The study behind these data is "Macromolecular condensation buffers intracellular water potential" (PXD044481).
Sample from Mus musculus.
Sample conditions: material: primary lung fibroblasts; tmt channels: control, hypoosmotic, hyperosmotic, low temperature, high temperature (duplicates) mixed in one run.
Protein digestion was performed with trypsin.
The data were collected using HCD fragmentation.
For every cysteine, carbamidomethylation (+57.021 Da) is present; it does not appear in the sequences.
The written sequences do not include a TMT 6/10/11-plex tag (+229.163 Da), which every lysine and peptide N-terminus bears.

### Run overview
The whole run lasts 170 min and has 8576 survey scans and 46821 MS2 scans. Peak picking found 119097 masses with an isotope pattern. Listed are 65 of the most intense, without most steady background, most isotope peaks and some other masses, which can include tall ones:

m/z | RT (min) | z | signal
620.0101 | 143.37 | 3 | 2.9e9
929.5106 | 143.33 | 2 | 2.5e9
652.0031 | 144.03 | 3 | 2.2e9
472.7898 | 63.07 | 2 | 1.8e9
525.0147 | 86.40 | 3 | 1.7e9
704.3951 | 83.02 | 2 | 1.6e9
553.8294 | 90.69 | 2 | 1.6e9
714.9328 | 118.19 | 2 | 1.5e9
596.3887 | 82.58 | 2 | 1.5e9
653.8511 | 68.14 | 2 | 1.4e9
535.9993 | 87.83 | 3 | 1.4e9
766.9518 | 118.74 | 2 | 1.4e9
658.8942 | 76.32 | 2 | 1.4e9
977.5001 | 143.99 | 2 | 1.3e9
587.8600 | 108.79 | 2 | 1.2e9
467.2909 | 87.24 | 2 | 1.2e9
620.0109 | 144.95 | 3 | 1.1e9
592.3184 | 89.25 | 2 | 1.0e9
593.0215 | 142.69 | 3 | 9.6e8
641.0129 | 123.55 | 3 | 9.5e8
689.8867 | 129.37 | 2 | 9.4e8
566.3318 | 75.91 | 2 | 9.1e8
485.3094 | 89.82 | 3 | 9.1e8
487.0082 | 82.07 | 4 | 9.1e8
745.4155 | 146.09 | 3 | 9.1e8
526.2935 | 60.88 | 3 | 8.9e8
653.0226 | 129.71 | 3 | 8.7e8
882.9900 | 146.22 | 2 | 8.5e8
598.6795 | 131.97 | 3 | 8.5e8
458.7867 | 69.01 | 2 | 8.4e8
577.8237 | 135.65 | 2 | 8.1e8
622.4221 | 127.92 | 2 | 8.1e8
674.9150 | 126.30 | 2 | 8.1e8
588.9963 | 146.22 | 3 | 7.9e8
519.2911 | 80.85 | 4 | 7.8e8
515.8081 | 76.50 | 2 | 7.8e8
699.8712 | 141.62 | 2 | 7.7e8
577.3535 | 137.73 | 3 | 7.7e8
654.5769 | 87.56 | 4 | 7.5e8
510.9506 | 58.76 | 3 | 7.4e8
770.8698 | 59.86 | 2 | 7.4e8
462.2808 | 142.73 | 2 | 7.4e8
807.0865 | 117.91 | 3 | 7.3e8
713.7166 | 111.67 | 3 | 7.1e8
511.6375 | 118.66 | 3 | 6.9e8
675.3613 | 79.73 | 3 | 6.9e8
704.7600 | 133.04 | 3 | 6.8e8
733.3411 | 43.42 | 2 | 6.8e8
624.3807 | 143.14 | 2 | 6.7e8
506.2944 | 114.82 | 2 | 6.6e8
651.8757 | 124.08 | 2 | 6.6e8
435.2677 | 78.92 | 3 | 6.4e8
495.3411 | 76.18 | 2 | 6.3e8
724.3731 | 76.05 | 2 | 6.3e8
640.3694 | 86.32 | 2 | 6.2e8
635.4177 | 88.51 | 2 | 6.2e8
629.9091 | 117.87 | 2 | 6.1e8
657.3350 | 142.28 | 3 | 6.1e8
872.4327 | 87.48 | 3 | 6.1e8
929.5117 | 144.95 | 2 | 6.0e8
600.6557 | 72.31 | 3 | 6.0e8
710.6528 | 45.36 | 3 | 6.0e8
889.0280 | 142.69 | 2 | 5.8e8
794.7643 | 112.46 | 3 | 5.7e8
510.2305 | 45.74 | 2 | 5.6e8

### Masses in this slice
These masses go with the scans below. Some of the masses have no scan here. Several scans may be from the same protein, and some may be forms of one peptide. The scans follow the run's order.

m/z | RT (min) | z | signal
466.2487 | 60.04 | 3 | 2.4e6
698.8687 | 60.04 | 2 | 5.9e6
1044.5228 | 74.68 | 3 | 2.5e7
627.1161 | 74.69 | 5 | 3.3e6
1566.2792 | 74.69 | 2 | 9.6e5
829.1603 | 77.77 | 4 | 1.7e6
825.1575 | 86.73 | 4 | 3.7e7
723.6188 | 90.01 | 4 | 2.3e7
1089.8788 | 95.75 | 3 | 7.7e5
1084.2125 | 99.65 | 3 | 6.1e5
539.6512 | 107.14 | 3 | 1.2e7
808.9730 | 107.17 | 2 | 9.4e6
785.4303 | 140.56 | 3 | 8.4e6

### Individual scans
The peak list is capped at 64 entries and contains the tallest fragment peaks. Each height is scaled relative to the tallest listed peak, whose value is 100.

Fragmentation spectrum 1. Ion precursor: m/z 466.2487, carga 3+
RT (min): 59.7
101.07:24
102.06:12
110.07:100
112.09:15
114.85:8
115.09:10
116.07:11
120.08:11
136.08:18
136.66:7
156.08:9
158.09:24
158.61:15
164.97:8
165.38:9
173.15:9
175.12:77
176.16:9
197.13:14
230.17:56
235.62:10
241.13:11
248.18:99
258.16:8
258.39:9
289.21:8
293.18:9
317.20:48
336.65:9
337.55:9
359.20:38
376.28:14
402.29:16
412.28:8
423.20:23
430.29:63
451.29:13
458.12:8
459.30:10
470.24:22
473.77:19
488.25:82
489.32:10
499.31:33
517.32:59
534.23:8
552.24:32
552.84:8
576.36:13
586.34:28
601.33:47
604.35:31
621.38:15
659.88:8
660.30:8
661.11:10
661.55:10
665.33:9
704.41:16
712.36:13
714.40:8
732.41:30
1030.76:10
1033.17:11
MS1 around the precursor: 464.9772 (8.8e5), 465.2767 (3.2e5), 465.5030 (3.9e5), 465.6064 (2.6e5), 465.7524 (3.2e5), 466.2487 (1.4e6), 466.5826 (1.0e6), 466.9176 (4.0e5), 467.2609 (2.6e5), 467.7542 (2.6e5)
Putative peptide: SLSSQIETM[Oxidation]R (0.99)
Ion assignments:
175.12 → y_1
423.20 → y_3
552.24 → y_4
665.33 → y_5
317.20 → b_1
430.29 → b_2
517.32 → b_3
604.35 → b_4
732.41 → b_5
158.09 → y_1-17
258.16 → y_2-64
359.20 → y_3-64
488.25 → y_4-64
534.23 → y_4-18
601.33 → y_5-64
412.28 → b_2-18
499.31 → b_3-18
586.34 → b_4-18
714.40 → b_5-18
289.21 → a_1
402.29 → a_2
489.32 → a_3
576.36 → a_4
704.41 → a_5
101.07 → Q immonium
102.06 → E immonium
112.09 → R-17 immonium
230.17 → intact tag

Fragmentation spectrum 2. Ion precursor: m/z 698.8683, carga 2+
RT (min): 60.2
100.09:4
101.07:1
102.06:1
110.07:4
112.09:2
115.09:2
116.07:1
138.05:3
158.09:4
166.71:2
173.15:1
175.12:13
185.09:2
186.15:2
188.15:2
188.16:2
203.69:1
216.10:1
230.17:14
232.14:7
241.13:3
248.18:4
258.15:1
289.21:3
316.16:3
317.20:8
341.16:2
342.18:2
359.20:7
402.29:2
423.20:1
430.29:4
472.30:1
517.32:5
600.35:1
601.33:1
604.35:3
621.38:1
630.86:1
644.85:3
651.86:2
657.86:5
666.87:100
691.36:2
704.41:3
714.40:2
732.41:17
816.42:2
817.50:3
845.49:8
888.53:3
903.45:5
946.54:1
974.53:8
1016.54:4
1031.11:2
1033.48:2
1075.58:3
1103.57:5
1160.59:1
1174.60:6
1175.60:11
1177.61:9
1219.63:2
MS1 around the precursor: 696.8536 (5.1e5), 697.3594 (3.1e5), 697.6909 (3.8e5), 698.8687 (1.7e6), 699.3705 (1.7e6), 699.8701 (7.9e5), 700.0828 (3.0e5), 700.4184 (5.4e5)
Same neutral mass as scan 1, at another charge. The peaks in common include scan 1's b_1, b_2, b_3, b_4, b_5, y_1 and y_3.
Putative peptide: SLSSQIETM[Oxidation]R (0.99)
Ion assignments:
175.12 → y_1
423.20 → y_3
317.20 → b_1
430.29 → b_2
517.32 → b_3
604.35 → b_4
732.41 → b_5
845.49 → b_6
974.53 → b_7
1075.58 → b_8
158.09 → y_1-17
258.15 → y_2-64
359.20 → y_3-64
601.33 → y_5-64
816.42 → y_7-64
903.45 → y_8-64
1016.54 → y_9-64
714.40 → b_5-18
289.21 → a_1
402.29 → a_2
704.41 → a_5
817.50 → a_6
946.54 → a_7
666.87 → prec-64^2+
101.07 → Q immonium
102.06 → E immonium
112.09 → R-17 immonium
230.17 → intact tag

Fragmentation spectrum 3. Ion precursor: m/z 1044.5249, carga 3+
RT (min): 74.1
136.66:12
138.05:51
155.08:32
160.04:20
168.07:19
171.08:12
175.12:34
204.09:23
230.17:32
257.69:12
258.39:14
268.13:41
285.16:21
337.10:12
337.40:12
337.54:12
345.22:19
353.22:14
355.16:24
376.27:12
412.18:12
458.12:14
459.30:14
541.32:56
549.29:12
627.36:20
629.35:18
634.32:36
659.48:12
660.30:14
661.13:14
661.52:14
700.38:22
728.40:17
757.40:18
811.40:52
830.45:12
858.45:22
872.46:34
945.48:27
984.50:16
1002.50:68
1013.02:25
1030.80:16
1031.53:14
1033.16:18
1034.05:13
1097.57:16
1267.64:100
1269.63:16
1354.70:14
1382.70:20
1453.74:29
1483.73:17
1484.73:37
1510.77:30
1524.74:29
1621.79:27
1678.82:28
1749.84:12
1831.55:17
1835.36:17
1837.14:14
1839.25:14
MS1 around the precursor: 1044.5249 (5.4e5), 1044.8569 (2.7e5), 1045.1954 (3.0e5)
Putative peptide: GPTGSAGTSGPP[Oxidation]GLAGPP[Oxidation]GSP[Oxidation]GPQGSTGPQGIR (0.70)
Ion assignments:
175.12 → y_1
345.22 → y_3
627.36 → y_6
728.40 → y_7
872.46 → y_9
1097.57 → y_11
549.29 → y_11^2+
1267.64 → y_13
634.32 → y_13^2+
1524.74 → y_16
1621.79 → y_17
811.40 → y_17^2+
1678.82 → y_18
1749.84 → y_19
629.35 → b_5
700.38 → b_6
757.40 → b_7
858.45 → b_8
945.48 → b_9
1002.50 → b_10
1269.63 → b_13
1382.70 → b_14
1453.74 → b_15
1510.77 → b_16
984.50 → b_10-18
830.45 → a_8
155.08 → int GP
171.08 → int P[Oxidation]G
268.13 → int GPP[Oxidation]
355.16 → int SGPP[Oxidation]
230.17 → intact tag

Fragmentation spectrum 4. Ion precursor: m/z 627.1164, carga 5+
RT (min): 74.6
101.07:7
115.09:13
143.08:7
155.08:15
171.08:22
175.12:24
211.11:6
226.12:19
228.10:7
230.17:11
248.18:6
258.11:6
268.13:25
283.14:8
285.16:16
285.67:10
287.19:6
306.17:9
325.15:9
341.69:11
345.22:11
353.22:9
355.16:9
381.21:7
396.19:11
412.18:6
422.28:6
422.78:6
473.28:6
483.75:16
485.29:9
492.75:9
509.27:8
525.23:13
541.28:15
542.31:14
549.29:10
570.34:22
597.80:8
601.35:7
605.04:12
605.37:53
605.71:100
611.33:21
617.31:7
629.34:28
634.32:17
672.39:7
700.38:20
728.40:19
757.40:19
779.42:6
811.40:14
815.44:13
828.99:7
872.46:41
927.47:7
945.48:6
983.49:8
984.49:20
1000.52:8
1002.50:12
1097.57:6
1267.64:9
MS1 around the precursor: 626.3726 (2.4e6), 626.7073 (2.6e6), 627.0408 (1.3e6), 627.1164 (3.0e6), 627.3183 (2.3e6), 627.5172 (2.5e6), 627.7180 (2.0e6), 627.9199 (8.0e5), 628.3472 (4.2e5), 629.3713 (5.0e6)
Putative peptide: GPTGSAGTSGPP[Oxidation]GLAGPP[Oxidation]GSP[Oxidation]GPQGSTGPQGIR (0.65)
Ion assignments:
175.12 → y_1
345.22 → y_3
473.28 → y_4
570.34 → y_5
285.67 → y_5^2+
728.40 → y_7
815.44 → y_8
872.46 → y_9
1000.52 → y_10
1097.57 → y_11
549.29 → y_11^2+
1267.64 → y_13
634.32 → y_13^2+
811.40 → y_17^2+
287.19 → b_1
485.29 → b_3
542.31 → b_4
629.34 → b_5
700.38 → b_6
757.40 → b_7
945.48 → b_9
1002.50 → b_10
983.49 → y_10-17
611.33 → b_5-18
927.47 → b_9-18
984.49 → b_10-18
601.35 → a_5
672.39 → a_6
143.08 → int P[Oxidation]G-28
155.08 → int GP
171.08 → int P[Oxidation]G
211.11 → int PP[Oxidation]
226.12 → int PQ
258.11 → int P[Oxidation]GS
268.13 → int GPP[Oxidation]
283.14 → int GPQ
325.15 → int GPP[Oxidation]G
355.16 → int SGPP[Oxidation]
381.21 → int PP[Oxidation]GL
396.19 → int P[Oxidation]GPQ
509.27 → int PP[Oxidation]GLAG
525.23 → int PP[Oxidation]GSP[Oxidation]G
101.07 → Q immonium
230.17 → intact tag

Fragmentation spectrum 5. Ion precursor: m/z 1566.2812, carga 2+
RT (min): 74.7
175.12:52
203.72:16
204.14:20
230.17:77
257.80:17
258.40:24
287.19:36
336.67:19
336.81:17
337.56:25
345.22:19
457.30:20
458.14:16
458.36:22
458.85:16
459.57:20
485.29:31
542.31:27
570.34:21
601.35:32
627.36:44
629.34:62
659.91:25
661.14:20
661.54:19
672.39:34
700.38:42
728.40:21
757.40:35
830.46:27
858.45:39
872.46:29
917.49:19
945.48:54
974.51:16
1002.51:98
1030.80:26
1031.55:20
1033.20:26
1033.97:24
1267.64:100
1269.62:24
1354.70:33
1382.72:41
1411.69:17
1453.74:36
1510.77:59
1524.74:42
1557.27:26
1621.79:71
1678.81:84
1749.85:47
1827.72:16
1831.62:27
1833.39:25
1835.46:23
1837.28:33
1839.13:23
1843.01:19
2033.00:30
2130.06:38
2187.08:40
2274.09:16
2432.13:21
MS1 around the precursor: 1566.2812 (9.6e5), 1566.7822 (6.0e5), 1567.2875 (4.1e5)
Putative peptide: GPTGSAGTSGPP[Oxidation]GLAGPP[Oxidation]GSP[Oxidation]GPQGSTGPQGIR (0.65)
Ion assignments:
175.12 → y_1
345.22 → y_3
570.34 → y_5
627.36 → y_6
728.40 → y_7
872.46 → y_9
1267.64 → y_13
1411.69 → y_15
1524.74 → y_16
1621.79 → y_17
1678.81 → y_18
1749.85 → y_19
2033.00 → y_22
2130.06 → y_23
2187.08 → y_24
2274.09 → y_25
287.19 → b_1
485.29 → b_3
542.31 → b_4
629.34 → b_5
700.38 → b_6
757.40 → b_7
858.45 → b_8
945.48 → b_9
1002.51 → b_10
1269.62 → b_13
1382.72 → b_14
1453.74 → b_15
1510.77 → b_16
457.30 → a_3
601.35 → a_5
672.39 → a_6
830.46 → a_8
917.49 → a_9
974.51 → a_10
1557.27 → prec-18^2+
230.17 → intact tag

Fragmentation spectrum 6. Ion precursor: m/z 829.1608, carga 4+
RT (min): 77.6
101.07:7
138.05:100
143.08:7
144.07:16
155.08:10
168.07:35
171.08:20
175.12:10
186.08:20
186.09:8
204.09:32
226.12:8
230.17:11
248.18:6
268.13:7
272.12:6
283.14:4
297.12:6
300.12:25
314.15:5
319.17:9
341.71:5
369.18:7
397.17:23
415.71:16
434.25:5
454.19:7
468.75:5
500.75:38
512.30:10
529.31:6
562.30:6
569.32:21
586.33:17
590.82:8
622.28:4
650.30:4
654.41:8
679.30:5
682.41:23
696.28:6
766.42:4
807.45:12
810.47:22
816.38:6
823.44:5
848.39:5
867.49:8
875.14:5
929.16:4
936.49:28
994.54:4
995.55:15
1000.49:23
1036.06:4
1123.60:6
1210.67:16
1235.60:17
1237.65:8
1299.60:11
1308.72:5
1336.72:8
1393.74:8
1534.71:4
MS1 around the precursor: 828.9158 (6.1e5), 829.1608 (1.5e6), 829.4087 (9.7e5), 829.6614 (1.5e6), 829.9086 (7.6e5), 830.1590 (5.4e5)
Putative peptide: GPQGLQGQQGGVGPAGPP[Oxidation]GEP[Oxidation]GEP[Oxidation]GPM[Oxidation]GPIGSR (0.25); GPQGLQGQQGGVGPAGPP[Oxidation]GEP[Oxidation]GEP[Oxidation]GP[Oxidation]MGPIGSR (0.05)
Ion assignments, assuming the first:
175.12 → y_1
319.17 → y_3
529.31 → y_5
586.33 → y_6
415.71 → y_8^2+
1000.49 → y_10
500.75 → y_10^2+
1299.60 → y_13
650.30 → y_13^2+
848.39 → y_17^2+
512.30 → b_3
569.32 → b_4
682.41 → b_5
810.47 → b_6
867.49 → b_7
995.55 → b_8
1123.60 → b_9
1237.65 → b_11
1336.72 → b_12
1393.74 → b_13
766.42 → y_8-64
823.44 → y_9-64
936.49 → y_10-64
468.75 → y_10-64^2+
1235.60 → y_13-64
1534.71 → y_16-64
816.38 → y_17-64^2+
654.41 → a_5
1308.72 → a_12
226.12 → int GPA
268.13 → int GPP[Oxidation]
283.14 → int PQG
300.12 → int P[Oxidation]GE
314.15 → int QGQ
397.17 → int PP[Oxidation]GE
101.07 → Q immonium
230.17 → intact tag

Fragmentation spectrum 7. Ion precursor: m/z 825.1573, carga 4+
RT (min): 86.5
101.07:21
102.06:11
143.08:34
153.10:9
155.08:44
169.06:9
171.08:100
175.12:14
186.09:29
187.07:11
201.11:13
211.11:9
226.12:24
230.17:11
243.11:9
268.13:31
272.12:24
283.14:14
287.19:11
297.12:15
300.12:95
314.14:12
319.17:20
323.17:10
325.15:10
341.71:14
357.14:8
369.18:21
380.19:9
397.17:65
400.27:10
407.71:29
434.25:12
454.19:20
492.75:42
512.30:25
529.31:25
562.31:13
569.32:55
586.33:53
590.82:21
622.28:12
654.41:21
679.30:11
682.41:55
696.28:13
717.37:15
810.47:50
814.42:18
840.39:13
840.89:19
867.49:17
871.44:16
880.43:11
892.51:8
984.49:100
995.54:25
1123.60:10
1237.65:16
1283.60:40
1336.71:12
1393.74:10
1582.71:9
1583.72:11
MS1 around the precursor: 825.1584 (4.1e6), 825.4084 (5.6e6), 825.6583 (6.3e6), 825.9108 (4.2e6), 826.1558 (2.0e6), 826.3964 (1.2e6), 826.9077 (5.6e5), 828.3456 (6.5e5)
Putative peptide: GPQGLQGQQGGVGPAGPP[Oxidation]GEP[Oxidation]GEP[Oxidation]GPMGPIGSR (0.70)
Ion assignments:
175.12 → y_1
319.17 → y_3
529.31 → y_5
586.33 → y_6
717.37 → y_7
814.42 → y_8
407.71 → y_8^2+
871.44 → y_9
984.49 → y_10
492.75 → y_10^2+
1283.60 → y_13
1582.71 → y_16
840.39 → y_17^2+
287.19 → b_1
512.30 → b_3
569.32 → b_4
682.41 → b_5
810.47 → b_6
867.49 → b_7
995.54 → b_8
1123.60 → b_9
1237.65 → b_11
1336.71 → b_12
1393.74 → b_13
654.41 → a_5
143.08 → int P[Oxidation]G-28
155.08 → int GP
169.06 → int GE-18
171.08 → int P[Oxidation]G
186.09 → int QG
187.07 → int GE
211.11 → int PP[Oxidation]
226.12 → int PQ
243.11 → int QGG
268.13 → int GPP[Oxidation]
283.14 → int PQG
300.12 → int P[Oxidation]GE
314.14 → int QGQ
323.17 → int PAGP
325.15 → int GPP[Oxidation]G
357.14 → int GEP[Oxidation]G
397.17 → int PP[Oxidation]GE
101.07 → Q immonium
102.06 → E immonium
230.17 → intact tag
840.89 → y_17^2+ isotope
1583.72 → y_16 isotope

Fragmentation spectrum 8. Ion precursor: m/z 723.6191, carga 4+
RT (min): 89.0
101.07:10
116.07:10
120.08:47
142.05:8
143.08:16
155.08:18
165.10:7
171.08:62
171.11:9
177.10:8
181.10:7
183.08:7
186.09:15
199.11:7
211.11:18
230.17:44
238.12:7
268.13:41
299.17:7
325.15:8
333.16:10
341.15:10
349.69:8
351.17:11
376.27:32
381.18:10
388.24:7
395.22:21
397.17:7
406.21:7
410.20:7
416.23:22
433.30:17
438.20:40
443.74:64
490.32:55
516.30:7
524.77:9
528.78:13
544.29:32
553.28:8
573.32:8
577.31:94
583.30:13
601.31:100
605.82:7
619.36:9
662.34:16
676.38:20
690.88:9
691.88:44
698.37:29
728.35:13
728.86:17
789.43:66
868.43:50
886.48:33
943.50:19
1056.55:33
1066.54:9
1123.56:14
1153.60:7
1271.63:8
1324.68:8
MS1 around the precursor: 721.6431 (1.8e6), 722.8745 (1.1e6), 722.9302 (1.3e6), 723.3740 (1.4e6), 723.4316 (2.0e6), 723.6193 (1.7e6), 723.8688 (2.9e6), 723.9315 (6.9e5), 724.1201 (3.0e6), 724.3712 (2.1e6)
Putative peptide: GEQGPP[Oxidation]GPTGFQGLP[Oxidation]GPP[Oxidation]GPP[Oxidation]GEGGK (0.75)
Ion assignments:
376.27 → y_1
433.30 → y_2
490.32 → y_3
619.36 → y_4
676.38 → y_5
789.43 → y_6
395.22 → y_6^2+
886.48 → y_7
443.74 → y_7^2+
943.50 → y_8
1056.55 → y_9
528.78 → y_9^2+
1153.60 → y_10
577.31 → y_10^2+
605.82 → y_11^2+
662.34 → y_12^2+
416.23 → b_2
544.29 → b_3
601.31 → b_4
698.37 → b_5
868.43 → b_7
1066.54 → b_9
1123.56 → b_10
583.30 → b_4-18
388.24 → a_2
516.30 → a_3
573.32 → a_4
143.08 → int P[Oxidation]G-28
155.08 → int GP
171.08 → int P[Oxidation]G
171.11 → int GL
181.10 → int PT-18
186.09 → int QG
199.11 → int PT
211.11 → int PP[Oxidation]
268.13 → int GPP[Oxidation]
299.17 → int QGL
325.15 → int GPP[Oxidation]G
333.16 → int GFQ
381.18 → int P[Oxidation]GPP[Oxidation]
397.17 → int PP[Oxidation]GE
438.20 → int P[Oxidation]GPP[Oxidation]G
101.07 → Q immonium
120.08 → F immonium
230.17 → intact tag

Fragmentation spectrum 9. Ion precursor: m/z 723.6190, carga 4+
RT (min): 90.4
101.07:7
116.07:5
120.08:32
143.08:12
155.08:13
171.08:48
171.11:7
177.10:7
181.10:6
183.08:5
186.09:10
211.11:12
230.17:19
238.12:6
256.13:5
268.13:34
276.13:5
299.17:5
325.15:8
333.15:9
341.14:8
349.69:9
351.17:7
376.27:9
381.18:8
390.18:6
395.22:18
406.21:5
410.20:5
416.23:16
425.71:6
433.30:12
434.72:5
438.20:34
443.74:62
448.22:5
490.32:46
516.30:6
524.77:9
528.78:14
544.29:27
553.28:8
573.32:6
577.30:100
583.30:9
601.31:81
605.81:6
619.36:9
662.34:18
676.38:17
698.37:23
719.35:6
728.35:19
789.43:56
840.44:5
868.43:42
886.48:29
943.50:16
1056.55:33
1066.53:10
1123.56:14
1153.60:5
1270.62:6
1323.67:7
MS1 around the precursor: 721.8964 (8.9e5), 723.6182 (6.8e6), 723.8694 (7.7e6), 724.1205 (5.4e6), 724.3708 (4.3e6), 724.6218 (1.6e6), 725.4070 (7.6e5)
Putative peptide: GEQGPP[Oxidation]GPTGFQGLP[Oxidation]GPP[Oxidation]GPP[Oxidation]GEGGK (0.75)
Ion assignments:
376.27 → y_1
433.30 → y_2
490.32 → y_3
619.36 → y_4
676.38 → y_5
789.43 → y_6
395.22 → y_6^2+
886.48 → y_7
443.74 → y_7^2+
943.50 → y_8
1056.55 → y_9
528.78 → y_9^2+
1153.60 → y_10
577.30 → y_10^2+
605.81 → y_11^2+
1323.67 → y_12
662.34 → y_12^2+
416.23 → b_2
544.29 → b_3
601.31 → b_4
698.37 → b_5
868.43 → b_7
1066.53 → b_9
1123.56 → b_10
1270.62 → b_11
583.30 → b_4-18
516.30 → a_3
573.32 → a_4
840.44 → a_7
143.08 → int P[Oxidation]G-28
155.08 → int GP
171.08 → int P[Oxidation]G
171.11 → int GL
186.09 → int QG
211.11 → int PP[Oxidation]
238.12 → int GPT-18
256.13 → int GPT
268.13 → int GPP[Oxidation]
276.13 → int FQ
299.17 → int QGL
325.15 → int GPP[Oxidation]G
333.15 → int GFQ
381.18 → int P[Oxidation]GPP[Oxidation]
390.18 → int GFQG
438.20 → int P[Oxidation]GPP[Oxidation]G
101.07 → Q immonium
120.08 → F immonium
230.17 → intact tag

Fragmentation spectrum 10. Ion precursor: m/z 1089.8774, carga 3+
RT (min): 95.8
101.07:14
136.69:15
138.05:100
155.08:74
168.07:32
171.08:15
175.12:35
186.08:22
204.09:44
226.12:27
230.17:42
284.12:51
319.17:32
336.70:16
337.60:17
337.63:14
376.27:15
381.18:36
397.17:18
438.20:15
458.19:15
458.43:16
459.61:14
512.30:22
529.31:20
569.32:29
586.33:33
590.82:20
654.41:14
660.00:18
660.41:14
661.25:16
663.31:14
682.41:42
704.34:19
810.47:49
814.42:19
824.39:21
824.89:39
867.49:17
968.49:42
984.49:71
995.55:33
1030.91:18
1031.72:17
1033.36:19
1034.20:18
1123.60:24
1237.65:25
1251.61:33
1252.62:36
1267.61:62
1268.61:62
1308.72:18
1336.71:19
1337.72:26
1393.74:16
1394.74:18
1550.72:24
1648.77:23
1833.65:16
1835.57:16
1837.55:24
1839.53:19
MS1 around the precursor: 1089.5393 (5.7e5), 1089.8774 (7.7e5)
Putative peptide: GPQGLQGQQGGVGPAGPPGEPGEP[Oxidation]GPMGPIGSR with an M+2 precursor (0.50); GPQGLQGQQGGVGPAGPPGEP[Oxidation]GEPGPMGPIGSR with an M+2 precursor (0.40); GPQGLQGQQGGVGPAGPP[Oxidation]GEPGEPGPMGPIGSR with an M+2 precursor (0.05)
Ion assignments, assuming the first:
175.12 → y_1
319.17 → y_3
529.31 → y_5
586.33 → y_6
814.42 → y_8
984.49 → y_10
1267.61 → y_13
1550.72 → y_16
824.39 → y_17^2+
512.30 → b_3
569.32 → b_4
682.41 → b_5
810.47 → b_6
867.49 → b_7
995.55 → b_8
1123.60 → b_9
1237.65 → b_11
1336.71 → b_12
1393.74 → b_13
654.41 → a_5
1308.72 → a_12
226.12 → int GPA
284.12 → int PGE
381.18 → int PPGE
397.17 → int PGEP[Oxidation]
438.20 → int PGEPG
101.07 → Q immonium
230.17 → intact tag
824.89 → y_17^2+ isotope
1268.61 → y_13 isotope
1337.72 → b_12 isotope
1394.74 → b_13 isotope

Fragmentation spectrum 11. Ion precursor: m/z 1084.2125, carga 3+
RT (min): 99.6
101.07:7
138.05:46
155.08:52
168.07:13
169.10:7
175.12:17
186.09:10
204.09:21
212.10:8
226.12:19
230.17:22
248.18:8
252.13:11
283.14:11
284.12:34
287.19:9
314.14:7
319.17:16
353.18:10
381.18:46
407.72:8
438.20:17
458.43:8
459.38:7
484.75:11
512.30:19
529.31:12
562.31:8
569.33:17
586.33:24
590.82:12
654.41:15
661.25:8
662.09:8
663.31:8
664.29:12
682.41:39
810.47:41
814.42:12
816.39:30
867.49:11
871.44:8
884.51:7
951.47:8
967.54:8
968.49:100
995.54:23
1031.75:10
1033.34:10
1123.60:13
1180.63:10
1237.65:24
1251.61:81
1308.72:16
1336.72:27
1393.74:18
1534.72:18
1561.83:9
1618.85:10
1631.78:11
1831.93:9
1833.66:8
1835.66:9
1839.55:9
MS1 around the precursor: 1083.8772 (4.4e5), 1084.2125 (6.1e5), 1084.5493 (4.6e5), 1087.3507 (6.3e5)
Putative peptide: GPQGLQGQQGGVGPAGPPGEPGEPGPMGPIGSR with an M+1 precursor (0.99)
Ion assignments:
175.12 → y_1
319.17 → y_3
529.31 → y_5
586.33 → y_6
814.42 → y_8
407.72 → y_8^2+
871.44 → y_9
968.49 → y_10
484.75 → y_10^2+
1251.61 → y_13
1534.72 → y_16
1631.78 → y_17
816.39 → y_17^2+
287.19 → b_1
512.30 → b_3
569.33 → b_4
682.41 → b_5
810.47 → b_6
867.49 → b_7
995.54 → b_8
1123.60 → b_9
1180.63 → b_10
1237.65 → b_11
1336.72 → b_12
1393.74 → b_13
1561.83 → b_15
1618.85 → b_16
951.47 → y_10-17
654.41 → a_5
967.54 → a_8
1308.72 → a_12
155.08 → int GP
169.10 → int PA
186.09 → int QG
226.12 → int PQ
252.13 → int GPP
283.14 → int PQG
284.12 → int PGE
314.14 → int QGQ
381.18 → int PPGE
438.20 → int PGEPG
101.07 → Q immonium
230.17 → intact tag

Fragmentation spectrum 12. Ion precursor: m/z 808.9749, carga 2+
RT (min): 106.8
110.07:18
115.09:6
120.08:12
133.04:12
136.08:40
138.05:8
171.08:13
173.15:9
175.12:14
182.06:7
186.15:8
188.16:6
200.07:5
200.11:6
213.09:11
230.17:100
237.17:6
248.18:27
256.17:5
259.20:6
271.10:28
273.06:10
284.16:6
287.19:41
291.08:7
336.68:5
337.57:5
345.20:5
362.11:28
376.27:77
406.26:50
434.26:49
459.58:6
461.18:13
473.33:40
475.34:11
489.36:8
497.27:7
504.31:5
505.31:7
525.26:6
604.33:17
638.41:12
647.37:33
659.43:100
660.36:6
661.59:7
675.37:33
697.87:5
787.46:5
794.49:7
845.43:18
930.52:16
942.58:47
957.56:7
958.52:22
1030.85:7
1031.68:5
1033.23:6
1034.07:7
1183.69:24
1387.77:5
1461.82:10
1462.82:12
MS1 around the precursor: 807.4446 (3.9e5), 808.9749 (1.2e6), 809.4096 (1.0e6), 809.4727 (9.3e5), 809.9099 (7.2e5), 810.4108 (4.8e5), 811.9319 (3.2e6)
Putative peptide: GFP[Oxidation]GAP[Oxidation]GLP[Oxidation]GLK (0.75)
Ion assignments:
376.27 → y_1
489.36 → y_2
659.43 → y_4
942.58 → y_7
1183.69 → y_10
287.19 → b_1
434.26 → b_2
604.33 → b_4
675.37 → b_5
845.43 → b_7
958.52 → b_8
259.20 → a_1
406.26 → a_2
647.37 → a_5
930.52 → a_8
171.08 → int P[Oxidation]G
284.16 → int P[Oxidation]GL
525.26 → int P[Oxidation]GAP[Oxidation]GL
120.08 → F immonium
230.17 → intact tag

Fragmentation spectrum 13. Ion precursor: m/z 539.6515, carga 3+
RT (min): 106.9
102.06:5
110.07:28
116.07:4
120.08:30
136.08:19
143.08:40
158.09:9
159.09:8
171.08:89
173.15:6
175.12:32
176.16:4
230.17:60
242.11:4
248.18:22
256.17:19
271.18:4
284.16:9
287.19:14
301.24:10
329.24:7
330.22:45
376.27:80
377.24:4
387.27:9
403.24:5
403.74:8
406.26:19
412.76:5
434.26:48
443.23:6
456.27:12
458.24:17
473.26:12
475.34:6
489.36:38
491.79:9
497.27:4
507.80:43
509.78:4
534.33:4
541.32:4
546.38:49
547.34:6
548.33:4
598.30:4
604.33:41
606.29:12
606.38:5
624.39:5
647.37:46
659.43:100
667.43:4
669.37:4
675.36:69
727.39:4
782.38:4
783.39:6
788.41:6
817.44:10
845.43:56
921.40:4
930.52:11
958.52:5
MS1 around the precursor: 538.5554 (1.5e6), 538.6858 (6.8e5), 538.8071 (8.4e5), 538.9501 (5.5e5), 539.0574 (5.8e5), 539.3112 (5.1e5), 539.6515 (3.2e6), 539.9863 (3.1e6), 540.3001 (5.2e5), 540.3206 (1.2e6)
Putative peptide: GFP[Oxidation]GAP[Oxidation]GLP[Oxidation]GLK (0.75)
Ion assignments:
376.27 → y_1
489.36 → y_2
546.38 → y_3
659.43 → y_4
330.22 → y_4^2+
287.19 → b_1
434.26 → b_2
604.33 → b_4
675.36 → b_5
788.41 → b_6
845.43 → b_7
958.52 → b_8
406.26 → a_2
647.37 → a_5
817.44 → a_7
930.52 → a_8
143.08 → int P[Oxidation]G-28
171.08 → int P[Oxidation]G
242.11 → int P[Oxidation]GA
284.16 → int P[Oxidation]GL
120.08 → F immonium
230.17 → intact tag

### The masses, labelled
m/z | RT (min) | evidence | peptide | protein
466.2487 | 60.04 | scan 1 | SLSSQIETM[Oxidation]R | Col5a2
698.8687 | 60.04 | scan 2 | SLSSQIETM[Oxidation]R | Col5a2
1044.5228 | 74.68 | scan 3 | GPTGSAGTSGPP[Oxidation]GLAGPP[Oxidation]GSP[Oxidation]GPQGSTGPQGIR (uncertain) | Col5a2, if the peptide is right
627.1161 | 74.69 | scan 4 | GPTGSAGTSGPP[Oxidation]GLAGPP[Oxidation]GSP[Oxidation]GPQGSTGPQGIR (uncertain) | Col5a2, if the peptide is right
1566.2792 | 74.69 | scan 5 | GPTGSAGTSGPP[Oxidation]GLAGPP[Oxidation]GSP[Oxidation]GPQGSTGPQGIR (uncertain) | Col5a2, if the peptide is right
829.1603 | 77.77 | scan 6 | GPQGLQGQQGGVGPAGPP[Oxidation]GEP[Oxidation]GEP[Oxidation]GPM[Oxidation]GPIGSR (only a guess) | Col5a2, if the peptide is right
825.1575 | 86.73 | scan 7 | GPQGLQGQQGGVGPAGPP[Oxidation]GEP[Oxidation]GEP[Oxidation]GPMGPIGSR (uncertain) | Col5a2, if the peptide is right
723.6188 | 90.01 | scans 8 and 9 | GEQGPP[Oxidation]GPTGFQGLP[Oxidation]GPP[Oxidation]GPP[Oxidation]GEGGK (uncertain) | Col5a2, if the peptide is right
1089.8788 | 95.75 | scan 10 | GPQGLQGQQGGVGPAGPPGEPGEP[Oxidation]GPMGPIGSR with an M+2 precursor (site uncertain) | Col5a2
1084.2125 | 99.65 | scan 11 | GPQGLQGQQGGVGPAGPPGEPGEPGPMGPIGSR with an M+1 precursor | Col5a2
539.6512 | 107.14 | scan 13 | GFP[Oxidation]GAP[Oxidation]GLP[Oxidation]GLK (uncertain) | Col5a2, if the peptide is right
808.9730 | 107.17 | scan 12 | GFP[Oxidation]GAP[Oxidation]GLP[Oxidation]GLK (uncertain) | Col5a2, if the peptide is right
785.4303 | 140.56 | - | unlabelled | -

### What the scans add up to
- Scans 1, 2, 10 and 11: 2 peptides of Collagen alpha-2(V) chain (Col5a2, Q3U962). These scans cover residues 220-252 and 1272-1281 of its 1497 residues. Scans 3, 4, 5, 6, 7, 8, 9, 12 and 13 may belong here too.